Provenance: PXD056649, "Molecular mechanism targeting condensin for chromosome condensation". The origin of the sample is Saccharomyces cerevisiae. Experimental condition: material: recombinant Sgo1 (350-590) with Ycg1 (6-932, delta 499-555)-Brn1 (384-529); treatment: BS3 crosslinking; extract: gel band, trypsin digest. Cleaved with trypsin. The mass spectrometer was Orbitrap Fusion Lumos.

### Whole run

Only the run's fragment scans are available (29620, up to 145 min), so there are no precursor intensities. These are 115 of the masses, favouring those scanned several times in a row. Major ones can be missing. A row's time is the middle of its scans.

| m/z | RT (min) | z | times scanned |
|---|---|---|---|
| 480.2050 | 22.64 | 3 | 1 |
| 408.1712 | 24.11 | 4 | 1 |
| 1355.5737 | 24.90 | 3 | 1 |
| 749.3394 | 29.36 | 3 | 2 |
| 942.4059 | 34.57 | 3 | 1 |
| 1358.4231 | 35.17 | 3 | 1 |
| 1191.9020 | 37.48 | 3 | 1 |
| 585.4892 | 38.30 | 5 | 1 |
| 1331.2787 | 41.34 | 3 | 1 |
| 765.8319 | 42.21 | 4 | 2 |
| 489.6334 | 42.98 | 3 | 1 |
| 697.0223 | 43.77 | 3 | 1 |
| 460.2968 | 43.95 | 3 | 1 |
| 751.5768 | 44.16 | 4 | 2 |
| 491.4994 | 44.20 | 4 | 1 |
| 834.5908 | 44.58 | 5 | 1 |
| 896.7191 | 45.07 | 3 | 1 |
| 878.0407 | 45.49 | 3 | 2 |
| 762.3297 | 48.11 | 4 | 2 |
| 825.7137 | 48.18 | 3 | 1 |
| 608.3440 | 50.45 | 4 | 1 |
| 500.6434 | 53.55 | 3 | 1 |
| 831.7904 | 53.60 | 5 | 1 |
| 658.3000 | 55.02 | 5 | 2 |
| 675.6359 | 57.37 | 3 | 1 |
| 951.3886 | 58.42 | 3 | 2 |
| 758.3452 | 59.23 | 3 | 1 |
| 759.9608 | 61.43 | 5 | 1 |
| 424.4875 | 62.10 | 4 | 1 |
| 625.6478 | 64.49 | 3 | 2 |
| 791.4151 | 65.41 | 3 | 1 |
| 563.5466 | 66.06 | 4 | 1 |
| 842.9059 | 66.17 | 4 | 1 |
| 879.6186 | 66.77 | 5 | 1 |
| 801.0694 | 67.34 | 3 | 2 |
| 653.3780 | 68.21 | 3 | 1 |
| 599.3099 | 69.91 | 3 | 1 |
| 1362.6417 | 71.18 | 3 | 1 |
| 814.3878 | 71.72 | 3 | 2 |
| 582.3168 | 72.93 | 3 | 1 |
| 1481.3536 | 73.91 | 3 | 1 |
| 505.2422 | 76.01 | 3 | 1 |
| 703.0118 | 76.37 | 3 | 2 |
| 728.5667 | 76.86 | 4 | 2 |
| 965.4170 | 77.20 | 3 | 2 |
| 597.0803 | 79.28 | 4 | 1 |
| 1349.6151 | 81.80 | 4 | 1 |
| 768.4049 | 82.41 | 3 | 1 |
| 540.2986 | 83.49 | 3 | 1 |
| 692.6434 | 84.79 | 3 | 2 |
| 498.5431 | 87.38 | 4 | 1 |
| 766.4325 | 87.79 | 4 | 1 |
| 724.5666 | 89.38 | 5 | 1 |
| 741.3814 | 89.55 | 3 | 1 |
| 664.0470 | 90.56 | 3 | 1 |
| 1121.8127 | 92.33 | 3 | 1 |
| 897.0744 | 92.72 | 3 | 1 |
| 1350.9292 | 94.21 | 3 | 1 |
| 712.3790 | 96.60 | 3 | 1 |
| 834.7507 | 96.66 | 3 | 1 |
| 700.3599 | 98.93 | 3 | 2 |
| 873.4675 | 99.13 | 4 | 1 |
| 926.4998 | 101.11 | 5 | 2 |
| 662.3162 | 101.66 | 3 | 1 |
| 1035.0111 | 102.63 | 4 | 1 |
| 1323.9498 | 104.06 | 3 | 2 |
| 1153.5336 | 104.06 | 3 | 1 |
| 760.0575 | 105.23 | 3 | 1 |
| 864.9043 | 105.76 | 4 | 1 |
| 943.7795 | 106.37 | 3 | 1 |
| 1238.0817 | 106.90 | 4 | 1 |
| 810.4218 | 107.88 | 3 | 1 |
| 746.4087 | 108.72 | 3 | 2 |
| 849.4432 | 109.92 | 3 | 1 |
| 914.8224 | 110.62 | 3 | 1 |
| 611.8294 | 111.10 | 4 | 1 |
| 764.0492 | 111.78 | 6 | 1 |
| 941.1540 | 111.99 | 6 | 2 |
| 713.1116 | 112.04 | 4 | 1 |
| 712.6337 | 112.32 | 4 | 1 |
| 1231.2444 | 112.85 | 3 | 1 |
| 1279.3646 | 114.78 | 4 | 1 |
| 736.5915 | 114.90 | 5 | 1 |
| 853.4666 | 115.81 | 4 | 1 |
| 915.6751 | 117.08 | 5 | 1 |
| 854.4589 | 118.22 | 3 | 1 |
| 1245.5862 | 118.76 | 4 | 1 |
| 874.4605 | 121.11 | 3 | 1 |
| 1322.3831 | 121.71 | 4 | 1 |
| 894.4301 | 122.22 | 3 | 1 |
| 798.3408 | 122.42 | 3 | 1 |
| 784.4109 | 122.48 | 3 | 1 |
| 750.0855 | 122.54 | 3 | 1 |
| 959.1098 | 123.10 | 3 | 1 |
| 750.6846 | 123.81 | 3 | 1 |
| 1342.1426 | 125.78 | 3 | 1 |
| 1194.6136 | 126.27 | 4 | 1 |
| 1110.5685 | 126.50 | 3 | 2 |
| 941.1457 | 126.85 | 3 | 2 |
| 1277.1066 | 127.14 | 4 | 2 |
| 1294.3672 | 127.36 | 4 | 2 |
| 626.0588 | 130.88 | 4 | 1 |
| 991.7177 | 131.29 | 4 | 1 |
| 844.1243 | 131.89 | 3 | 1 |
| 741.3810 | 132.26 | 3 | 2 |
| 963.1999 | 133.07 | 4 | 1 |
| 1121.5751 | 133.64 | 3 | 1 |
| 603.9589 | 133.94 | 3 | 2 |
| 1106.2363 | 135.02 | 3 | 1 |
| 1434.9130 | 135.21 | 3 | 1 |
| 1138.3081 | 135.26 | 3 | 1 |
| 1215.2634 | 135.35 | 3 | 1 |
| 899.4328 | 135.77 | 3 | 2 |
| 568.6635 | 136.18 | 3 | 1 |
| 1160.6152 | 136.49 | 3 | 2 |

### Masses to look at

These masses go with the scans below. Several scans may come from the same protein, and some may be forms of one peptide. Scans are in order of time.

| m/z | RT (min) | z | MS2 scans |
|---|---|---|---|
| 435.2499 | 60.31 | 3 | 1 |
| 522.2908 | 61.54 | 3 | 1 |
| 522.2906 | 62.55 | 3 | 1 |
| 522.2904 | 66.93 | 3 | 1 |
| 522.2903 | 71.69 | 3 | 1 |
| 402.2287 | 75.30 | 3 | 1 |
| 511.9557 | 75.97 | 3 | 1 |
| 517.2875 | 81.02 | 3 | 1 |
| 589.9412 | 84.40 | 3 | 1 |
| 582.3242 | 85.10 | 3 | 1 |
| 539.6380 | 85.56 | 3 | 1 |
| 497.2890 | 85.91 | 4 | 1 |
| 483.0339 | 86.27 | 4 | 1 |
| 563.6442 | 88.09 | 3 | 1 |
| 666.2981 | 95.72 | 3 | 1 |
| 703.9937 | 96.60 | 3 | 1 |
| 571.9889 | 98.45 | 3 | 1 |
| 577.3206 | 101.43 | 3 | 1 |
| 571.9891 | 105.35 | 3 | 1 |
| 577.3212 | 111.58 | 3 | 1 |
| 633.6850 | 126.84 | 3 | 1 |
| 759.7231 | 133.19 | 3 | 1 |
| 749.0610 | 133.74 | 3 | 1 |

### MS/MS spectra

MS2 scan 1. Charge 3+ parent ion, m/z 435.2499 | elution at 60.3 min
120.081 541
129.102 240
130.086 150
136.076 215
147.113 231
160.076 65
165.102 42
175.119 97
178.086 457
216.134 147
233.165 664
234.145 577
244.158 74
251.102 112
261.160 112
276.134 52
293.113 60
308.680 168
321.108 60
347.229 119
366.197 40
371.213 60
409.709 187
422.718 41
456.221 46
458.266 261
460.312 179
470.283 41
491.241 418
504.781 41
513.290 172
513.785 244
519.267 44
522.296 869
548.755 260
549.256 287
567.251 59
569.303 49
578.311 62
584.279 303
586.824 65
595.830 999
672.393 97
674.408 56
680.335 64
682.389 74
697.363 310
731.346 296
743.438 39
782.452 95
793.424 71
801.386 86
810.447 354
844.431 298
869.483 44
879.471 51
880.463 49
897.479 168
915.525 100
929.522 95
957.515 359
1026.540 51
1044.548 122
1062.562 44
Annotated peaks:
  147.113 y1 +K
  234.145 y2 +S
  347.229 y3 +L
  460.312 y4 +I
  672.393 y6 +PD
  915.525 y8 +SR
  458.266 y8^2+
  522.296 y9^2+ +Q
  595.830 y10^2+ +F
  261.160 b2 +LF
  844.431 b7
  422.718 b7^2+
  957.515 b8 +I
  129.102 y1-H2O
  130.086 y1-NH3
  216.134 y2-H2O
  513.290 y9-H2O^2+
  513.785 y9-NH3^2+
  586.824 y10-H2O^2+
  233.165 a2
  929.522 a8
  276.134 FQ internal
  456.221 SRPD internal
  519.267 FQSR internal
  120.081 F immonium
Top candidate: LFQSRPDILSK
Estimated probability: 0.99
Protein: Condensin complex subunit 3 (YCG1, Q06680)

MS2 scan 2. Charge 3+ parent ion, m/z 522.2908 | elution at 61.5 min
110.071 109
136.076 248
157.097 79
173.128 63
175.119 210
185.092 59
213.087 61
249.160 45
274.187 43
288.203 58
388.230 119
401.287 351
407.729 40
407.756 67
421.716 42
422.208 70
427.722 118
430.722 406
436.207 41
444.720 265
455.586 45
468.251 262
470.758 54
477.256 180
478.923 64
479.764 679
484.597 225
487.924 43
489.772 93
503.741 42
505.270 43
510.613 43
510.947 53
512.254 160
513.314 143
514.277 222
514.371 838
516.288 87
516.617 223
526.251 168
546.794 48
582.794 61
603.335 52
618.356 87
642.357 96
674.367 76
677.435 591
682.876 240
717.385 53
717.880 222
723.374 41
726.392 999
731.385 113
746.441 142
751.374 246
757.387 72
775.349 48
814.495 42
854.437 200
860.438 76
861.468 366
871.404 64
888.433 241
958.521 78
Annotated peaks:
  175.119 y1 +R
  288.203 y2 +L
  401.287 y3 +L
  514.371 y4 +I
  677.435 y5 +Y
  814.495 y6 +H
  618.356 y9^2+ +H[Carbamidomethyl]LN
  682.876 y10^2+ +E
  455.586 y10^3+
  726.392 y11^2+ +S
  484.597 y11^3+
  751.374 b6
  888.433 b7 +H
  444.720 b7^2+
  526.251 b8^2+ +Y
  582.794 b9^2+ +I
  674.367 y10-NH3^2+
  717.385 y11-H2O^2+
  717.880 y11-NH3^2+
  871.404 b7-NH3
  436.207 b7-NH3^2+
  173.128 a2
  723.374 a6
  860.438 a7
  516.288 prec-H2O^3+
  516.617 prec-NH3^3+
  110.071 H immonium
  136.076 Y immonium
Top candidate: LSEH[Carbamidomethyl]LNHYILLR
Estimated probability: 0.70
Competing matches: something unlisted - 0.30
Protein: Condensin complex subunit 3 (YCG1, Q06680), if the peptide is right

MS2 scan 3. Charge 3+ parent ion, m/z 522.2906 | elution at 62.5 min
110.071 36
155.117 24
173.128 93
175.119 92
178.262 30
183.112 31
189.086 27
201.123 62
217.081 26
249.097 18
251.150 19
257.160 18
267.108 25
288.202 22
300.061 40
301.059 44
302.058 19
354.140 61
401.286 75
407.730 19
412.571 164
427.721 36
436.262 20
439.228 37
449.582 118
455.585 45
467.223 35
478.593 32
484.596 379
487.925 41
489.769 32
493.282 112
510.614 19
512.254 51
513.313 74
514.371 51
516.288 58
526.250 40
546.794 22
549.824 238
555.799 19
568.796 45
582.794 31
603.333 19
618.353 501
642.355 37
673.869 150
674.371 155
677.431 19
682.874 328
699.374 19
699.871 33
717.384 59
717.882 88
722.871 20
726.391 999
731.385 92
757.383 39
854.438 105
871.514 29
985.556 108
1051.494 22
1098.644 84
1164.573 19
Annotated peaks:
  175.119 y1 +R
  288.202 y2 +L
  401.286 y3 +L
  514.371 y4 +I
  677.431 y5 +Y
  871.514 y6 +H[Carbamidomethyl]
  436.262 y6^2+
  985.556 y7 +N
  493.282 y7^2+
  1098.644 y8 +L
  549.824 y8^2+
  618.353 y9^2+ +H
  412.571 y9^3+
  682.874 y10^2+ +E
  455.585 y10^3+
  726.391 y11^2+ +S
  484.596 y11^3+
  201.123 b2 +LS
  467.223 b4 +EH
  1051.494 b8
  526.250 b8^2+
  1164.573 b9 +I
  582.794 b9^2+
  673.869 y10-H2O^2+
  717.384 y11-H2O^2+
  717.882 y11-NH3^2+
  183.112 b2-H2O
  173.128 a2
  439.228 a4
  516.288 prec-H2O^3+
  189.086 SE-CO internal
  217.081 SE internal
  249.097 EH-H2O internal
  251.150 HL internal
  267.108 EH internal
  354.140 SEH internal
  110.071 H immonium
  674.371 y10-H2O^2+ M+1
Top candidate: LSEHLNH[Carbamidomethyl]YILLR
Estimated probability: 0.90
Protein: Condensin complex subunit 3 (YCG1, Q06680)

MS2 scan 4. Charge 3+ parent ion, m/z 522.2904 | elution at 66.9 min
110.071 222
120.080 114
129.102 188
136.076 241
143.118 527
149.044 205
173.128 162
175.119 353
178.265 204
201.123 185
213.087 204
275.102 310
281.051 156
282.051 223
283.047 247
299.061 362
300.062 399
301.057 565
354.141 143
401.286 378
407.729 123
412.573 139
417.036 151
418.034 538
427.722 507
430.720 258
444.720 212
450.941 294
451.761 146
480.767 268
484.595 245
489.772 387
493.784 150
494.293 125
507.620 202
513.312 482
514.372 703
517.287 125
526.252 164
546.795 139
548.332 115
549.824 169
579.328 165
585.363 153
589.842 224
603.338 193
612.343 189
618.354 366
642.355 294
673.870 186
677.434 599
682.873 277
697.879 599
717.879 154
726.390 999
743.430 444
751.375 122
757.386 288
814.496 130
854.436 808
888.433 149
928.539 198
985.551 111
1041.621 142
Annotated peaks: none made
Top candidate: none found

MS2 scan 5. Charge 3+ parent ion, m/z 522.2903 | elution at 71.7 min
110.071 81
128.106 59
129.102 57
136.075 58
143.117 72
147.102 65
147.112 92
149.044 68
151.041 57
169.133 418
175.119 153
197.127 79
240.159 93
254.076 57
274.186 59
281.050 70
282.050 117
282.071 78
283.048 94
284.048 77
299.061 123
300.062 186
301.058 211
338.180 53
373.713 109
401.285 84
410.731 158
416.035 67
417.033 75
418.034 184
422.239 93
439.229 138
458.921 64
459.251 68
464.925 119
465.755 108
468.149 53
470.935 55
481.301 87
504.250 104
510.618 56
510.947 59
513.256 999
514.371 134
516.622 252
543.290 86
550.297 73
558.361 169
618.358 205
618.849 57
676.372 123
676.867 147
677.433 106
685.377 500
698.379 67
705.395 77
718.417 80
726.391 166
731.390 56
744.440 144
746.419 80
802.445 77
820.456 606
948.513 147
Annotated peaks:
  175.119 y1 +R
  401.285 y3 +LL
  514.371 y4 +I
  677.433 y5 +Y
  618.358 y9^2+
  726.391 y11^2+ +SE
  110.071 H immonium
  136.075 Y immonium
Top candidate: LSEHLNH[Carbamidomethyl]YILLR
Estimated probability: 0.25
Competing matches: LSEH[Carbamidomethyl]LNHYILLR - 0.15; something unlisted - 0.60
Protein: Condensin complex subunit 3 (YCG1, Q06680), if the peptide is right

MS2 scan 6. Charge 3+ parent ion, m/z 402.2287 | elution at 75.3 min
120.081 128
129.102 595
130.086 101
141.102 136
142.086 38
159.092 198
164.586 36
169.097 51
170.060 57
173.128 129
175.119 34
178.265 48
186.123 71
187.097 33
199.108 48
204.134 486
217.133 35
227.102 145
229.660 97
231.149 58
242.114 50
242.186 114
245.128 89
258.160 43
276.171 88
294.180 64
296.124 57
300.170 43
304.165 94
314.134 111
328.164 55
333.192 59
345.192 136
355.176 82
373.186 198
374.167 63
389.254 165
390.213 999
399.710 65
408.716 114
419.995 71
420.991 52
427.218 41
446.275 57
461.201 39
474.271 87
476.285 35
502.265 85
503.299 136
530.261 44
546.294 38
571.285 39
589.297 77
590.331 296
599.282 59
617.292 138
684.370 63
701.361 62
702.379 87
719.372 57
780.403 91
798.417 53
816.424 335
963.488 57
Annotated peaks: none made
Top candidate: no reliable match

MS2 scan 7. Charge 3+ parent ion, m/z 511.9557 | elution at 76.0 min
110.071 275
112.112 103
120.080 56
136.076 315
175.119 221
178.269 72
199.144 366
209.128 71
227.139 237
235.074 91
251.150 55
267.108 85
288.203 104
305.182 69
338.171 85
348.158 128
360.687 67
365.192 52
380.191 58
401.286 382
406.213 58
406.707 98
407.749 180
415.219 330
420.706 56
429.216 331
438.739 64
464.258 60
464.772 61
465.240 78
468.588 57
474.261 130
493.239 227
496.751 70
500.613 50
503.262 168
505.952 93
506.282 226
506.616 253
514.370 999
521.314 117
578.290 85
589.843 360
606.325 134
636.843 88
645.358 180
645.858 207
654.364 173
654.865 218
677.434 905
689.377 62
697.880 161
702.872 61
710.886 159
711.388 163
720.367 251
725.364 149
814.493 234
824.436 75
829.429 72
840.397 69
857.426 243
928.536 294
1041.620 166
Compared with scan 3, this peptide measures about 31.00 Da lighter. Shared peaks include scan 3's y1, y2, y3, y4 and y5.
Annotated peaks:
  175.119 y1 +R
  288.203 y2 +L
  401.286 y3 +L
  514.370 y4 +I
  677.434 y5 +Y
  814.493 y6 +H
  407.749 y6^2+
  928.536 y7 +N
  464.772 y7^2+
  1041.620 y8 +L
  521.314 y8^2+
  589.843 y9^2+ +H
  654.364 y10^2+ +E
  697.880 y11^2+ +S
  227.139 b2 +[Delta:H(2)C(2)]-LS
  493.239 b4 +EH
  606.325 b5 +L
  720.367 b6 +N
  360.687 b6^2+
  857.426 b7 +H
  429.216 b7^2+
  645.358 y10-H2O^2+
  209.128 b2-H2O
  338.171 b3-H2O
  840.397 b7-NH3
  420.706 b7-NH3^2+
  112.112 a1
  199.144 a2
  829.429 a7
  505.952 prec-H2O^3+
  506.282 prec-NH3^3+
  251.150 HL internal
  267.108 EH internal
  365.192 HLN internal
  380.191 EHL internal
  110.071 H immonium
  136.076 Y immonium
  506.616 prec-NH3^3+ M+1
  645.858 y10-H2O^2+ M+1
  654.865 y10^2+ M+1
Top candidate: [Delta:H(2)C(2)]-LSEHLNHYILLR
Estimated probability: 0.85
Competing matches: something unlisted - 0.15
Protein: Condensin complex subunit 3 (YCG1, Q06680)

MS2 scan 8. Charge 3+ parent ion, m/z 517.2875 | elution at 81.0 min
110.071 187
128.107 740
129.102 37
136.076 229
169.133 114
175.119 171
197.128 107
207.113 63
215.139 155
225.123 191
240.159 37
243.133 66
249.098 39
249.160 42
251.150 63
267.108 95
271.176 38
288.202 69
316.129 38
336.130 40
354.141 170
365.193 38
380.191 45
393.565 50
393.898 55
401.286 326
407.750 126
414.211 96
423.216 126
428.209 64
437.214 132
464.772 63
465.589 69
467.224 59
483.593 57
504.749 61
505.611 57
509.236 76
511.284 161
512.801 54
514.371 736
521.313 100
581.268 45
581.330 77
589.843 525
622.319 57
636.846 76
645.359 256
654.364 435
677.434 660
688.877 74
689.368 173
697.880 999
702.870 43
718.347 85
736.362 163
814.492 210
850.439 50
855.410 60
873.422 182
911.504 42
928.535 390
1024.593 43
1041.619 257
Against scan 3, this peptide measures about 15.01 Da lighter. Recurring here: that scan's y1, y2, y3, y4 and y5.
Annotated peaks:
  175.119 y1 +R
  288.202 y2 +L
  401.286 y3 +L
  514.371 y4 +I
  677.434 y5 +Y
  814.492 y6 +H
  407.750 y6^2+
  928.535 y7 +N
  464.772 y7^2+
  1041.619 y8 +L
  521.313 y8^2+
  589.843 y9^2+ +H
  393.565 y9^3+
  654.364 y10^2+ +E
  697.880 y11^2+ +S
  465.589 y11^3+
  243.133 b2 +[Acetyl]-LS
  509.236 b4 +EH
  622.319 b5 +L
  736.362 b6 +N
  873.422 b7 +H
  437.214 b7^2+
  271.176 y2-NH3
  911.504 y7-NH3
  1024.593 y8-NH3
  512.801 y8-NH3^2+
  581.330 y9-NH3^2+
  645.359 y10-H2O^2+
  688.877 y11-H2O^2+
  689.368 y11-NH3^2+
  225.123 b2-H2O
  718.347 b6-H2O
  855.410 b7-H2O
  428.209 b7-H2O^2+
  128.107 a1
  215.139 a2
  511.284 prec-H2O^3+
  249.098 EH-H2O internal
  251.150 HL internal
  267.108 EH internal
  336.130 SEH-H2O internal
  354.141 SEH internal
  365.193 HLN internal
  380.191 EHL internal
  414.211 HYI internal
  467.224 SEHL internal
  110.071 H immonium
  136.076 Y immonium
  393.898 y9^3+ M+1
Top candidate: [Acetyl]-LSEHLNHYILLR
Estimated probability: 0.90
Protein: Condensin complex subunit 3 (YCG1, Q06680)

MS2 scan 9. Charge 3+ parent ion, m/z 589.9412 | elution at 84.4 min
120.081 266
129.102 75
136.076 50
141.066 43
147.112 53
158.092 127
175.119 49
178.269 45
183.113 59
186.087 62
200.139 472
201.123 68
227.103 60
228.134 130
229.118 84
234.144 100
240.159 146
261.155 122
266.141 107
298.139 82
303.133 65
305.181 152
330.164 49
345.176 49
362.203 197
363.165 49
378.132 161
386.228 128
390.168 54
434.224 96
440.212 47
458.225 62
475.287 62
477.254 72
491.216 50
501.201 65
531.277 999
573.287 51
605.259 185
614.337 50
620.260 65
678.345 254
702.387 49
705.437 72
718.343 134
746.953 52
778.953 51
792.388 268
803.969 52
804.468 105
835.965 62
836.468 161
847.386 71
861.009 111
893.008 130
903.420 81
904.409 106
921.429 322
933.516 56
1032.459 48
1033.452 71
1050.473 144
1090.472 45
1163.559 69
Annotated peaks:
  147.112 y1 +K
  234.144 y2 +S
  305.181 y3 +A
  434.224 y4 +E
  531.277 y5 +P
  266.141 y5^2+
  678.345 y6 +F
  792.388 y7 +N
  921.429 y8 +E
  1050.473 y9 +E
  1163.559 y10 +L
  228.134 b2 +NI
  458.225 b4 +TE
  605.259 b5 +M[Oxidation]
  718.343 b6 +L
  847.386 b7 +E
  1090.472 b9 +EN
  129.102 y1-H2O
  903.420 y8-H2O
  904.409 y8-NH3
  1032.459 y9-H2O
  1033.452 y9-NH3
  440.212 b4-H2O
  200.139 a2
  227.103 PE internal
  298.139 PEA internal
  378.132 TEM[Oxidation] internal
  390.168 EM[Oxidation]L internal
  491.216 ITEM[Oxidation] internal
  120.081 F immonium
Top candidate: NITEM[Oxidation]LEENFPEASK
Estimated probability: 0.99
Protein: Condensin complex subunit 3 (YCG1, Q06680)

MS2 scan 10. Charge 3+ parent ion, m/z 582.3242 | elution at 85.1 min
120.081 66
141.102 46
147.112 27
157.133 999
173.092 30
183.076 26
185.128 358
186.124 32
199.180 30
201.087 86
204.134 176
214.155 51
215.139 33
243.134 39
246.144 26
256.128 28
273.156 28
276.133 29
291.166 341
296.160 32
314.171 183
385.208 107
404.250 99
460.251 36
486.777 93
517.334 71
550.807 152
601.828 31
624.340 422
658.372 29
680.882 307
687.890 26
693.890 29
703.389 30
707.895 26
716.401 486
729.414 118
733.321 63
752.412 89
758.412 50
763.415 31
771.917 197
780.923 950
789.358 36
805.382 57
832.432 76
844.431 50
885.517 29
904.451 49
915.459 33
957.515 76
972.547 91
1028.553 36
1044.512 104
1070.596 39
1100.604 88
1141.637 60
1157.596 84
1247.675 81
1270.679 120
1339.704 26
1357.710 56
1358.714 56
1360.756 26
Annotated peaks: none made
Top candidate: unassigned

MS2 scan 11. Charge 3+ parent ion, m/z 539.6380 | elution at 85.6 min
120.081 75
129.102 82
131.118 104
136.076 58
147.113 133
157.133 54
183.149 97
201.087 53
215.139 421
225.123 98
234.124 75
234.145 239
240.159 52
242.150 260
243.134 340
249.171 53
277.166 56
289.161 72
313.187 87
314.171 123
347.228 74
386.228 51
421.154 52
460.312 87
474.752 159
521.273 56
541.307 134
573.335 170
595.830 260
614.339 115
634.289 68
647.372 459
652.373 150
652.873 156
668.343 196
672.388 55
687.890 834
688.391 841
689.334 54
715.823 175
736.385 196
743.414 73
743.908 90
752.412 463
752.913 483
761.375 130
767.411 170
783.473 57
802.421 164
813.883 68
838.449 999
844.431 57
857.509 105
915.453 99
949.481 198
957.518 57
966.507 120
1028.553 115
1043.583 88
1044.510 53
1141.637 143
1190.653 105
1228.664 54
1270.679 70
Compared with scan 1, the neutral mass is about 313.16 Da heavier. Recurring here: that scan's y1, y2, y3, y4, y6 and y10^2+. Moved by the same mass: scan 1's b8 to 1270.679 (b11 here).
Annotated peaks:
  147.113 y1 +K
  234.145 y2 +S
  347.228 y3 +L
  460.312 y4 +I
  672.388 y6 +PD
  1043.583 y9 +QSR
  1190.653 y10 +F
  595.830 y10^2+
  652.373 y11^2+ +L
  687.890 y12^2+ +A
  752.412 y13^2+ +E
  243.134 b2 +IE
  314.171 b3 +A
  1270.679 b11
  129.102 y1-H2O
  225.123 b2-H2O
  215.139 a2
  120.081 F immonium
  652.873 y11^2+ M+1
  688.391 y12^2+ M+1
  752.913 y13^2+ M+1
Top candidate: IEALFQSRPDILSK
Estimated probability: 0.99
Protein: Condensin complex subunit 3 (YCG1, Q06680)

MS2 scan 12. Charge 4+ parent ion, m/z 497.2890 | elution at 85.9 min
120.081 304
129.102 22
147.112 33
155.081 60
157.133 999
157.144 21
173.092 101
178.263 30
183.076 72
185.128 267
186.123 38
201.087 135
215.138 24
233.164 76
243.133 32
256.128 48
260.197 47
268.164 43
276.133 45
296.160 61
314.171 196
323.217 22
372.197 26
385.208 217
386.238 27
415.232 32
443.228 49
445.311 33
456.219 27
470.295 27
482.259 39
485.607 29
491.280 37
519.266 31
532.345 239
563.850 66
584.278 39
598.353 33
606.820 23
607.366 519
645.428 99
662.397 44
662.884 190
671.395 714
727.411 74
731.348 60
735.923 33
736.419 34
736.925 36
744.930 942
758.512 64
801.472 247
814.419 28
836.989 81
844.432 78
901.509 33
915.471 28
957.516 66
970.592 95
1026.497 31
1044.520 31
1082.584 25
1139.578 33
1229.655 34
Annotated peaks:
  147.112 y1 +K
  260.197 y2 +I
  445.311 y3 +K[Carbamidomethyl]
  532.345 y4 +S
  645.428 y5 +L
  323.217 y5^2+
  758.512 y6 +I
  970.592 y8 +PD
  563.850 y9^2+ +R
  607.366 y10^2+ +S
  671.395 y11^2+ +Q
  744.930 y12^2+ +F
  801.472 y13^2+ +L
  836.989 y14^2+ +A
  901.509 y15^2+ +E
  185.128 b2 +AI
  314.171 b3 +E
  385.208 b4 +A
  129.102 y1-H2O
  662.884 y11-NH3^2+
  735.923 y12-H2O^2+
  736.419 y12-NH3^2+
  296.160 b3-H2O
  157.133 a2
  173.092 EA-CO internal
  183.076 EA-H2O internal
  201.087 EA internal
  215.138 IE-CO internal
  243.133 IE internal
  276.133 FQ internal
  372.197 QSR internal
  386.238 LSK[Carbamidomethyl] internal
  456.219 SRPD internal
  519.266 FQSR internal
  120.081 F immonium
  736.925 y12-NH3^2+ M+1
Top candidate: AIEALFQSRPDILSK[Carbamidomethyl]IK
Estimated probability: 0.90
Protein: Condensin complex subunit 3 (YCG1, Q06680)

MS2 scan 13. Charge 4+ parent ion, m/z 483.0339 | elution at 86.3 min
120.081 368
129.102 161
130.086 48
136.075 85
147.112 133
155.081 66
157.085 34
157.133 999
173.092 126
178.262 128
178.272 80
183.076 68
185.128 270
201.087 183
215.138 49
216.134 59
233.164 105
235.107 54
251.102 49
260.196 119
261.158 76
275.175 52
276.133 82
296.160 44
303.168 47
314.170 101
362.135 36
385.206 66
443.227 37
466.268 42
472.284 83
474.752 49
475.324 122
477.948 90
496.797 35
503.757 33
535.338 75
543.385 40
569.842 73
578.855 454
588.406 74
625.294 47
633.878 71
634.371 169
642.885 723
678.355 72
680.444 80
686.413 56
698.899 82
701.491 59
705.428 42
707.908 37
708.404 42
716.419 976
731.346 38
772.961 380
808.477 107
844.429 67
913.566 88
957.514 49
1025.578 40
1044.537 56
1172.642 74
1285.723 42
Against scan 12, this peptide measures about 57.02 Da lighter. Shared peaks include scan 12's b2, b3, b4, y1 and y2. Moved by the same mass, divided by the ion's charge: scan 12's y4 to 475.324, y5 to 588.406, y6 to 701.491, y8 to 913.566, y9^2+ to 535.338.
Annotated peaks:
  147.112 y1 +K
  260.196 y2 +I
  475.324 y4 +SK
  588.406 y5 +L
  701.491 y6 +I
  913.566 y8 +PD
  535.338 y9^2+ +R
  578.855 y10^2+ +S
  642.885 y11^2+ +Q
  716.419 y12^2+ +F
  477.948 y12^3+
  772.961 y13^2+ +L
  808.477 y14^2+ +A
  185.128 b2 +AI
  314.170 b3 +E
  385.206 b4 +A
  129.102 y1-H2O
  130.086 y1-NH3
  569.842 y10-H2O^2+
  633.878 y11-H2O^2+
  634.371 y11-NH3^2+
  707.908 y12-NH3^2+
  296.160 b3-H2O
  157.133 a2
  173.092 EA-CO internal
  183.076 EA-H2O internal
  201.087 EA internal
  216.134 SK internal
  233.164 LF-CO internal
  261.158 LF internal
  276.133 FQ internal
  120.081 F immonium
  708.404 y12-NH3^2+ M+1
Top candidate: AIEALFQSRPDILSKIK
Estimated probability: 0.99
Protein: Condensin complex subunit 3 (YCG1, Q06680)

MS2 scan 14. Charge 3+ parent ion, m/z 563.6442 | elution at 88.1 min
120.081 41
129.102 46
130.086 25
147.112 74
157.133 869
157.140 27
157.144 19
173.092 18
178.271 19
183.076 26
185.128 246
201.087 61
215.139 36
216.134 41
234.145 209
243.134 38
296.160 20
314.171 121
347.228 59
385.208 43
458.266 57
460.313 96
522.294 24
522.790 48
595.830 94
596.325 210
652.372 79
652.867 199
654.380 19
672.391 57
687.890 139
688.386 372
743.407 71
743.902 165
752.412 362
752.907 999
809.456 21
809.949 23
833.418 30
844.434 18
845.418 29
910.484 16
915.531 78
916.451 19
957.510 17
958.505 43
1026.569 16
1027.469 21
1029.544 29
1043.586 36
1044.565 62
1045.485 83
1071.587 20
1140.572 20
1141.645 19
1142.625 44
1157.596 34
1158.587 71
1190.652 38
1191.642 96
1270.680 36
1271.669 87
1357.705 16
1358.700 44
Relative to scan 11, the neutral mass is about 72.02 Da heavier. The peaks in common include scan 11's y1, y2, y3, y4 and y6. Moved by the same mass, divided by the ion's charge: scan 11's y11^2+ to 688.386 (y12^2+ here).
Annotated peaks:
  147.112 y1 +K
  234.145 y2 +S
  347.228 y3 +L
  460.313 y4 +I
  672.391 y6 +PD
  915.531 y8 +SR
  458.266 y8^2+
  1044.565 y9 +Q[Deamidated]
  522.790 y9^2+
  1191.642 y10 +F
  596.325 y10^2+
  652.867 y11^2+ +L
  688.386 y12^2+ +A
  752.907 y13^2+ +E
  809.456 y14^2+ +I
  185.128 b2 +AI
  314.171 b3 +E
  385.208 b4 +A
  129.102 y1-H2O
  130.086 y1-NH3
  216.134 y2-H2O
  654.380 y6-H2O
  1026.569 y9-H2O
  743.902 y13-H2O^2+
  296.160 b3-H2O
  157.133 a2
  173.092 EA-CO internal
  183.076 EA-H2O internal
  201.087 EA internal
  215.139 IE-CO internal
  243.134 IE internal
  120.081 F immonium
Top candidate: AIEALFQ[Deamidated]SRPDILSK
Estimated probability: 0.98
Protein: Condensin complex subunit 3 (YCG1, Q06680)

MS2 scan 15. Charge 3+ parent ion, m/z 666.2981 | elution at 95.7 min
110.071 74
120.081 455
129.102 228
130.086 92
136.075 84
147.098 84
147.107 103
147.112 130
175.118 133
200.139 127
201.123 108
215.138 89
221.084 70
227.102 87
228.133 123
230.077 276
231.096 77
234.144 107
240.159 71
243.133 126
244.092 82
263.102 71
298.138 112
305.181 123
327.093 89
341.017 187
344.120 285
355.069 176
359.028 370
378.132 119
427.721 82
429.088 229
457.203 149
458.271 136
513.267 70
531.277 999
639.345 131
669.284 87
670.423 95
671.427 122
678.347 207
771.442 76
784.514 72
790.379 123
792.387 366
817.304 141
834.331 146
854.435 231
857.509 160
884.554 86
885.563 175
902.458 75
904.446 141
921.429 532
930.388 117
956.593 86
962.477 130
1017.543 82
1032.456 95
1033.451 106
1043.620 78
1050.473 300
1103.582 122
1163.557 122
Against scan 9, the neutral mass is about 229.07 Da heavier. Shared peaks include that scan's y2, y3, y5, y6, y7, y8, y9 and y10. Shifted by that mass: that scan's b2 to 457.203 (b4 here), b5 to 834.331 (b7 here).
Annotated peaks:
  147.112 y1 +K
  234.144 y2 +S
  305.181 y3 +A
  531.277 y5 +PE
  678.347 y6 +F
  792.387 y7 +N
  921.429 y8 +E
  1050.473 y9 +E
  1163.557 y10 +L
  230.077 b2 +DN
  344.120 b3 +N
  457.203 b4 +I
  834.331 b7 +TEM[Oxidation]
  129.102 y1-H2O
  130.086 y1-NH3
  513.267 y5-H2O
  1032.456 y9-H2O
  1033.451 y9-NH3
  327.093 b3-NH3
  669.284 b6-H2O
  817.304 b7-NH3
  930.388 b8-NH3
  200.139 NI-CO internal
  215.138 IT internal
  227.102 PE internal
  228.133 NI internal
  231.096 TE internal
  243.133 LE internal
  244.092 EN internal
  298.138 PEA internal
  378.132 TEM[Oxidation] internal
  120.081 F immonium
Top candidate: DNNITEM[Oxidation]LEENFPEASK
Estimated probability: 0.99
Protein: Condensin complex subunit 3 (YCG1, Q06680)

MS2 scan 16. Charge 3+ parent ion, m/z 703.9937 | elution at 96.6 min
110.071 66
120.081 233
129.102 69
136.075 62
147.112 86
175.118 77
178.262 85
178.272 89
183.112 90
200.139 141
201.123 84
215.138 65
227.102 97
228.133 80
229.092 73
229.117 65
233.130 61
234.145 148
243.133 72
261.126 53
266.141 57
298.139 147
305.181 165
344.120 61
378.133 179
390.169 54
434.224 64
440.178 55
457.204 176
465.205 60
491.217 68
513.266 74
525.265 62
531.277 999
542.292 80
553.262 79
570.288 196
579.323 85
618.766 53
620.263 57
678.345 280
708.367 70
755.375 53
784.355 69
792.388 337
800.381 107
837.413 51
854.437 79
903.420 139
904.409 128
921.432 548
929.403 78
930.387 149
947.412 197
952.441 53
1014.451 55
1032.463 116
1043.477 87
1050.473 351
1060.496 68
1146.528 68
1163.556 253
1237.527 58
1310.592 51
Against scan 15, the neutral mass is about 113.09 Da heavier. Recurring here: that scan's y2, y3, y5, y6, y7, y8, y9 and y10. Moved by the same mass: that scan's b3 to 457.204 (b4 here), b4 to 570.288 (b5 here), b7 to 947.412 (b8 here).
Annotated peaks:
  147.112 y1 +K
  234.145 y2 +S
  305.181 y3 +A
  434.224 y4 +E
  531.277 y5 +P
  266.141 y5^2+
  678.345 y6 +F
  792.388 y7 +N
  921.432 y8 +E
  1050.473 y9 +E
  1163.556 y10 +L
  1310.592 y11 +M[Oxidation]
  229.117 b2 +LD
  457.204 b4 +NN
  570.288 b5 +I
  800.381 b7 +TE
  947.412 b8 +M[Oxidation]
  1060.496 b9 +L
  129.102 y1-H2O
  513.266 y5-H2O
  903.420 y8-H2O
  904.409 y8-NH3
  1032.463 y9-H2O
  1146.528 y10-NH3
  440.178 b4-NH3
  553.262 b5-NH3
  929.403 b8-H2O
  930.387 b8-NH3
  1043.477 b9-NH3
  201.123 a2
  542.292 a5
  200.139 NI-CO internal
  215.138 IT internal
  227.102 PE internal
  228.133 NI internal
  229.092 NN internal
  233.130 M[Oxidation]L-CO internal
  243.133 LE internal
  261.126 M[Oxidation]L internal
  298.139 PEA internal
  344.120 DNN internal
  378.133 TEM[Oxidation] internal
  390.169 EM[Oxidation]L internal
  491.217 ITEM[Oxidation] internal
  120.081 F immonium
Top candidate: LDNNITEM[Oxidation]LEENFPEASK
Estimated probability: 0.99
Protein: Condensin complex subunit 3 (YCG1, Q06680)

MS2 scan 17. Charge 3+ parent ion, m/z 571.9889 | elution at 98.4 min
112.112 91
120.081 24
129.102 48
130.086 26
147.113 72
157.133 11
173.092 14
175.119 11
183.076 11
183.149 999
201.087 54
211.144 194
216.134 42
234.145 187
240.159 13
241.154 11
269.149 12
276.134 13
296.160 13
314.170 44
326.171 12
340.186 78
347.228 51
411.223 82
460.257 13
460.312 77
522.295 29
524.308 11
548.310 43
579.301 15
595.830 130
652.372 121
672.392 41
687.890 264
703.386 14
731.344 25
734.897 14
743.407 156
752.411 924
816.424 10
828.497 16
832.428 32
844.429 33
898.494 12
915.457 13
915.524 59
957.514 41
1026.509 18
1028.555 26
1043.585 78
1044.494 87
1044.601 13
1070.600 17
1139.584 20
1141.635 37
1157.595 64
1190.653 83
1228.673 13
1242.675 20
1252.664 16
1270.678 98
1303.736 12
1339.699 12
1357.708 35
Relative to scan 14, this peptide measures about 25.03 Da heavier. Shared peaks include that scan's y1, y2, y3, y4, y6 and y8.
Annotated peaks:
  147.113 y1 +K
  234.145 y2 +S
  347.228 y3 +L
  460.312 y4 +I
  672.392 y6 +PD
  828.497 y7 +R
  915.524 y8 +S
  1043.585 y9 +Q
  522.295 y9^2+
  1190.653 y10 +F
  595.830 y10^2+
  1303.736 y11 +L
  652.372 y11^2+
  687.890 y12^2+ +A
  752.411 y13^2+ +E
  211.144 b2 +[Delta:H(2)C(2)]-AI
  340.186 b3 +E
  411.223 b4 +A
  524.308 b5 +L
  129.102 y1-H2O
  130.086 y1-NH3
  216.134 y2-H2O
  898.494 y8-NH3
  743.407 y13-H2O^2+
  183.149 a2
  173.092 EA-CO internal
  183.076 EA-H2O internal
  201.087 EA internal
  276.134 FQ internal
  296.160 IEA-H2O internal
  314.170 IEA internal
  326.171 PDI internal
  460.257 ALFQ internal
  120.081 F immonium
Top candidate: [Delta:H(2)C(2)]-AIEALFQSRPDILSK
Estimated probability: 0.80
Competing matches: something unlisted - 0.20
Protein: Condensin complex subunit 3 (YCG1, Q06680), if the peptide is right

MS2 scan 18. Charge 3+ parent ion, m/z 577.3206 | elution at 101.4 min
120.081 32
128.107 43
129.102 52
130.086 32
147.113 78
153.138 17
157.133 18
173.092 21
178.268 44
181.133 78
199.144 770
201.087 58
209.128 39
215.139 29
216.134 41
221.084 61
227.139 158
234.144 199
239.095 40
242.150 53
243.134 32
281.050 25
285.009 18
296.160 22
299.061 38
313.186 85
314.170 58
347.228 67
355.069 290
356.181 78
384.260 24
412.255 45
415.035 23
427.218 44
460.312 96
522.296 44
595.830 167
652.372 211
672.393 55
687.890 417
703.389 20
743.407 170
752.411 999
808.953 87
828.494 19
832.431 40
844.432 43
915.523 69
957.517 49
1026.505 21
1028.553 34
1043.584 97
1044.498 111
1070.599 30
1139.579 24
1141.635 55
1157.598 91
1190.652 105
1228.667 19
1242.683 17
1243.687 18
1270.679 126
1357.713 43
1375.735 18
Relative to scan 14, the neutral mass is about 41.03 Da heavier. Shared peaks include scan 14's y1, y2, y3, y4, y6 and y8.
Annotated peaks:
  147.113 y1 +K
  234.144 y2 +S
  347.228 y3 +L
  460.312 y4 +I
  672.393 y6 +PD
  828.494 y7 +R
  915.523 y8 +S
  1043.584 y9 +Q
  522.296 y9^2+
  1190.652 y10 +F
  595.830 y10^2+
  652.372 y11^2+ +L
  687.890 y12^2+ +A
  752.411 y13^2+ +E
  808.953 y14^2+ +I
  227.139 b2 +[Acetyl]-AI
  356.181 b3 +E
  427.218 b4 +A
  129.102 y1-H2O
  130.086 y1-NH3
  216.134 y2-H2O
  743.407 y13-H2O^2+
  209.128 b2-H2O
  199.144 a2
  173.092 EA-CO internal
  201.087 EA internal
  215.139 IE-CO internal
  243.134 IE internal
  296.160 IEA-H2O internal
  314.170 IEA internal
  120.081 F immonium
Top candidate: [Acetyl]-AIEALFQSRPDILSK
Estimated probability: 0.80
Competing matches: something unlisted - 0.20
Protein: Condensin complex subunit 3 (YCG1, Q06680), if the peptide is right

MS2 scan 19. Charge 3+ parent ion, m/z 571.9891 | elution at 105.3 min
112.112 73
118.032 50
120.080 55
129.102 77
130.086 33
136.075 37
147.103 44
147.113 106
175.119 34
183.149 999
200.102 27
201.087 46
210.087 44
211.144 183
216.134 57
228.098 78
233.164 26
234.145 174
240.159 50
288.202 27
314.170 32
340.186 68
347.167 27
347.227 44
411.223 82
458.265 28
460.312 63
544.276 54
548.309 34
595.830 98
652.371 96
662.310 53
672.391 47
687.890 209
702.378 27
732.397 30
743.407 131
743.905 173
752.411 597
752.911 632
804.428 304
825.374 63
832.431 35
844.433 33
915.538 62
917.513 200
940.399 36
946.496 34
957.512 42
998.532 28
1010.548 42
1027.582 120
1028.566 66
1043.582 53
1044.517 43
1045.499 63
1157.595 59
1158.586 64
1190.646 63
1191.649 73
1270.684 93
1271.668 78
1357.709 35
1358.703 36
Relative to scan 14, the neutral mass is about 25.03 Da heavier. The peaks in common include scan 14's y1, y2, y3, y4, y6 and y8^2+.
Annotated peaks:
  147.113 y1 +K
  234.145 y2 +S
  347.227 y3 +L
  460.312 y4 +I
  672.391 y6 +PD
  458.265 y8^2+ +SR
  1043.582 y9 +Q
  1190.646 y10 +F
  595.830 y10^2+
  652.371 y11^2+ +L
  687.890 y12^2+ +A
  752.411 y13^2+ +E
  211.144 b2 +[Delta:H(2)C(2)]-AI
  340.186 b3 +E
  411.223 b4 +A
  129.102 y1-H2O
  130.086 y1-NH3
  216.134 y2-H2O
  743.407 y13-H2O^2+
  732.397 b13-NH3^2+
  183.149 a2
  201.087 EA internal
  314.170 IEA internal
  120.080 F immonium
  743.905 y13-H2O^2+ M+1
  752.911 y13^2+ M+1
  1191.649 y10 M+1
Top candidate: [Delta:H(2)C(2)]-AIEALFQSRPDILSK
Estimated probability: 0.75
Competing matches: something unlisted - 0.25
Protein: Condensin complex subunit 3 (YCG1, Q06680), if the peptide is right

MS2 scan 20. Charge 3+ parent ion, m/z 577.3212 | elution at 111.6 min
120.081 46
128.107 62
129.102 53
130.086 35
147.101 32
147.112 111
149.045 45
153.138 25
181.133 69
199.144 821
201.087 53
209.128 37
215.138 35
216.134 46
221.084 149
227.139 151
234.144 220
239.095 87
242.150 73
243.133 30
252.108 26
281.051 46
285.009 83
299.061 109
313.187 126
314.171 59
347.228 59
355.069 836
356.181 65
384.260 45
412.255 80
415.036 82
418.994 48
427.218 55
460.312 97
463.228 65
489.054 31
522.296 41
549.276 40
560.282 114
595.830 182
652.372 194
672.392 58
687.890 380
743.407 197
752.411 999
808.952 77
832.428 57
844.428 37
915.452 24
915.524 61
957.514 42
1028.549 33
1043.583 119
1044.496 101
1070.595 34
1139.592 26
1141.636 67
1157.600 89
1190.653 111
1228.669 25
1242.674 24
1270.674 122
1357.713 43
Compared with scan 14, this peptide measures about 41.03 Da heavier. Recurring here: that scan's y1, y2, y3, y4, y6 and y8.
Annotated peaks:
  147.112 y1 +K
  234.144 y2 +S
  347.228 y3 +L
  460.312 y4 +I
  672.392 y6 +PD
  915.524 y8 +SR
  1043.583 y9 +Q
  522.296 y9^2+
  1190.653 y10 +F
  595.830 y10^2+
  652.372 y11^2+ +L
  687.890 y12^2+ +A
  752.411 y13^2+ +E
  808.952 y14^2+ +I
  227.139 b2 +[Acetyl]-AI
  356.181 b3 +E
  427.218 b4 +A
  129.102 y1-H2O
  130.086 y1-NH3
  216.134 y2-H2O
  743.407 y13-H2O^2+
  209.128 b2-H2O
  199.144 a2
  201.087 EA internal
  215.138 IE-CO internal
  243.133 IE internal
  314.171 IEA internal
  120.081 F immonium
Top candidate: [Acetyl]-AIEALFQSRPDILSK
Estimated probability: 0.75
Competing matches: something unlisted - 0.25
Protein: Condensin complex subunit 3 (YCG1, Q06680), if the peptide is right

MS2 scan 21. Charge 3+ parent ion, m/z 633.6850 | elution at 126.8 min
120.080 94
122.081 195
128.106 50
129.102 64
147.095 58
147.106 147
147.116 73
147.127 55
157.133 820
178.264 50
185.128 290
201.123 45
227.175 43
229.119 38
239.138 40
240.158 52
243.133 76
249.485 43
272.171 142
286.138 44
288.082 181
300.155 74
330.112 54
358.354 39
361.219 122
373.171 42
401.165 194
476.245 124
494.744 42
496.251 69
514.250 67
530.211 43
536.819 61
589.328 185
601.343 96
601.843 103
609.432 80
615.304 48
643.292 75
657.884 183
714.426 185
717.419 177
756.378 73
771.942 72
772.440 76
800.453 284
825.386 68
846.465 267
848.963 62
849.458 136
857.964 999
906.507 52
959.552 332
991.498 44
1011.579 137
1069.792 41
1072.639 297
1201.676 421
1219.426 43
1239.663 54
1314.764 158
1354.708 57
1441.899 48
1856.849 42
Annotated peaks:
  361.219 y3 +VSR
  476.245 y4 +D
  589.328 y5 +L
  717.419 y6 +K
  846.465 y7 +E
  959.552 y8 +L
  1072.639 y9 +L
  536.819 y9^2+
  1201.676 y10 +E
  601.343 y10^2+
  1314.764 y11 +I
  657.884 y11^2+
  714.426 y12^2+ +L
  771.942 y13^2+ +D
  800.453 y14^2+ +G
  857.964 y15^2+ +D
  185.128 b2 +AL
  300.155 b3 +D
  848.963 y15-H2O^2+
  849.458 y15-NH3^2+
  157.133 a2
  201.123 LD-CO internal
  227.175 LI internal
  229.119 LD internal
  243.133 IE internal
  286.138 LDG internal
  288.082 DGD internal
  401.165 LDGD internal
  601.843 y10^2+ M+1
  772.440 y13^2+ M+1
Top candidate: ALDGDLIELLEKLDVSR
Estimated probability: 0.99
Protein: Condensin complex subunit 3 (YCG1, Q06680)

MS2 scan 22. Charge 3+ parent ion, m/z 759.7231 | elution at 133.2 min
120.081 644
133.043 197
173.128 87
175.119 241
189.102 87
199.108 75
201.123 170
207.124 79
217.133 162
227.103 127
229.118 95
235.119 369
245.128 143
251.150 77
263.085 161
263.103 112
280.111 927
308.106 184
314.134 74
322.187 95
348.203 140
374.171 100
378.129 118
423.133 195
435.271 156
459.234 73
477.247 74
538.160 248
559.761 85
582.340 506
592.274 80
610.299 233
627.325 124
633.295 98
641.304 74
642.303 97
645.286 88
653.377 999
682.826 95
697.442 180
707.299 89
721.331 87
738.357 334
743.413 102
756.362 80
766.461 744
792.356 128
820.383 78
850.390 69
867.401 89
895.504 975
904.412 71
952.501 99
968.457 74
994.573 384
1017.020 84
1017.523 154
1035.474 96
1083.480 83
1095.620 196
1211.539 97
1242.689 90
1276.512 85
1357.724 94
Annotated peaks:
  175.119 y1 +R
  322.187 y2 +F
  435.271 y3 +L
  582.340 y4 +F
  653.377 y5 +A
  766.461 y6 +I
  895.504 y7 +E
  994.573 y8 +V
  1095.620 y9 +T
  1242.689 y10 +F
  1357.724 y11 +D
  743.413 y12^2+ +K
  952.501 y15^2+ +SIW[Dioxidation]
  1017.020 y16^2+ +E
  245.128 b2 +FP
  374.171 b3 +E
  792.356 b6 +SIW[Dioxidation]
  1035.474 b8 +KD
  642.303 b10^2+ +FT
  756.362 b12^2+ +VE
  633.295 b10-H2O^2+
  682.826 b11-H2O^2+
  217.133 a2
  173.128 SI-CO internal
  199.108 PE-CO internal
  201.123 SI internal
  227.103 PE internal
  229.118 VE internal
  263.103 DF internal
  314.134 PES internal
  645.286 PESIW[Dioxidation] internal
  120.081 F immonium
  1017.523 y16^2+ M+1
Top candidate: FPESIW[Dioxidation]KDFTVEIAFLFR
Estimated probability: 0.85
Competing matches: something unlisted - 0.15
Protein: Condensin complex subunit 3 (YCG1, Q06680)

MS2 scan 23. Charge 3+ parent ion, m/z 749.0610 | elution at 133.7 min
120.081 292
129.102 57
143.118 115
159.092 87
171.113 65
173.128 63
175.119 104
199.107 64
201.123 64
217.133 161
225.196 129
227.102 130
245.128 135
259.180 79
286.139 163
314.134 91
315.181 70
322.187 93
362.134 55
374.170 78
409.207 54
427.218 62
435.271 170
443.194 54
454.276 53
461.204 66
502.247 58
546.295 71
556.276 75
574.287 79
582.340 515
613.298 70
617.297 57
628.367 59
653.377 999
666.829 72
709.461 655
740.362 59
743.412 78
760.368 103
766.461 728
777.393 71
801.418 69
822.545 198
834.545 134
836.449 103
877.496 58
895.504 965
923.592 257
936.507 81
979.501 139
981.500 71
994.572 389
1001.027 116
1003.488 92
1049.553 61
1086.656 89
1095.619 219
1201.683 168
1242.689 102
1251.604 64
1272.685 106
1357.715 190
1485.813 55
Against scan 22, this peptide measures about 31.99 Da lighter. Recurring here: that scan's y5, y6, y7, y8, y9, y10, y11 and y12^2+. Shifted by that mass, divided by the ion's charge: scan 22's b6 to 760.368, b8 to 1003.488, b12^2+ to 740.362, y15^2+ to 936.507, y16^2+ to 1001.027.
Annotated peaks:
  175.119 y1 +R
  322.187 y2 +F
  435.271 y3 +L
  582.340 y4 +F
  653.377 y5 +A
  766.461 y6 +I
  895.504 y7 +E
  994.572 y8 +V
  1095.619 y9 +T
  1242.689 y10 +F
  1357.715 y11 +D
  1485.813 y12 +K
  743.412 y12^2+
  836.449 y13^2+ +W
  936.507 y15^2+ +SI
  1001.027 y16^2+ +E
  1049.553 y17^2+ +P
  245.128 b2 +FP
  374.170 b3 +E
  461.204 b4 +S
  574.287 b5 +I
  760.368 b6 +W
  1003.488 b8 +KD
  502.247 b8^2+
  1251.604 b10 +FT
  740.362 b12^2+ +VE
  877.496 y7-H2O
  443.194 b4-H2O
  556.276 b5-H2O
  617.297 b10-H2O^2+
  666.829 b11-H2O^2+
  217.133 a2
  546.295 a5
  173.128 SI-CO internal
  199.107 PE-CO internal
  201.123 SI internal
  227.102 PE internal
  314.134 PES internal
  315.181 WK internal
  427.218 PESI internal
  613.298 PESIW internal
  120.081 F immonium
  159.092 W immonium
Top candidate: FPESIWKDFTVEIAFLFR
Estimated probability: 0.99
Protein: Condensin complex subunit 3 (YCG1, Q06680)

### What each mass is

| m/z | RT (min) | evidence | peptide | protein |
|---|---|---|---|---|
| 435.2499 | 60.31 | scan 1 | LFQSRPDILSK | YCG1 |
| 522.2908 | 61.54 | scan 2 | LSEH[Carbamidomethyl]LNHYILLR (uncertain) | YCG1, if the peptide is right |
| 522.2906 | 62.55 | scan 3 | LSEHLNH[Carbamidomethyl]YILLR | YCG1 |
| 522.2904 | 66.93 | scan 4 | unknown | - |
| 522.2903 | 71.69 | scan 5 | LSEHLNH[Carbamidomethyl]YILLR (only a guess) | YCG1, if the peptide is right |
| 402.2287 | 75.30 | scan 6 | unknown | - |
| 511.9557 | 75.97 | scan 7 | [Delta:H(2)C(2)]-LSEHLNHYILLR | YCG1 |
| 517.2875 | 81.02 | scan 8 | [Acetyl]-LSEHLNHYILLR | YCG1 |
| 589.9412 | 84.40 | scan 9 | NITEM[Oxidation]LEENFPEASK | YCG1 |
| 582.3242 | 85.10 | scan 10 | unknown | - |
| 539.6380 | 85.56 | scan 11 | IEALFQSRPDILSK | YCG1 |
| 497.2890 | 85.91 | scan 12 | AIEALFQSRPDILSK[Carbamidomethyl]IK | YCG1 |
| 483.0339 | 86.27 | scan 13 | AIEALFQSRPDILSKIK | YCG1 |
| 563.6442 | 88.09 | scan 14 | AIEALFQ[Deamidated]SRPDILSK | YCG1 |
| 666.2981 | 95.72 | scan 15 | DNNITEM[Oxidation]LEENFPEASK | YCG1 |
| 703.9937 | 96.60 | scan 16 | LDNNITEM[Oxidation]LEENFPEASK | YCG1 |
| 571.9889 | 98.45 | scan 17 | [Delta:H(2)C(2)]-AIEALFQSRPDILSK (uncertain) | YCG1, if the peptide is right |
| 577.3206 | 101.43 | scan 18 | [Acetyl]-AIEALFQSRPDILSK (uncertain) | YCG1, if the peptide is right |
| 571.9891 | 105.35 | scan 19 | [Delta:H(2)C(2)]-AIEALFQSRPDILSK (uncertain) | YCG1, if the peptide is right |
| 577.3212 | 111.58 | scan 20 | [Acetyl]-AIEALFQSRPDILSK (uncertain) | YCG1, if the peptide is right |
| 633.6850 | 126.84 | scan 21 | ALDGDLIELLEKLDVSR | YCG1 |
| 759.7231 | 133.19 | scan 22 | FPESIW[Dioxidation]KDFTVEIAFLFR | YCG1 |
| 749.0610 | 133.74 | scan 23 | FPESIWKDFTVEIAFLFR | YCG1 |

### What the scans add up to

- Scans 1, 3, 7, 8, 9, 11, 12, 13, 14, 15, 16, 21, 22 and 23: 10 peptides of Condensin complex subunit 3 (YCG1, Q06680). These scans cover residues 306-322, 329-363 and 370-399 of its 1035 residues. Scans 2, 5, 17, 18, 19 and 20 may belong here too.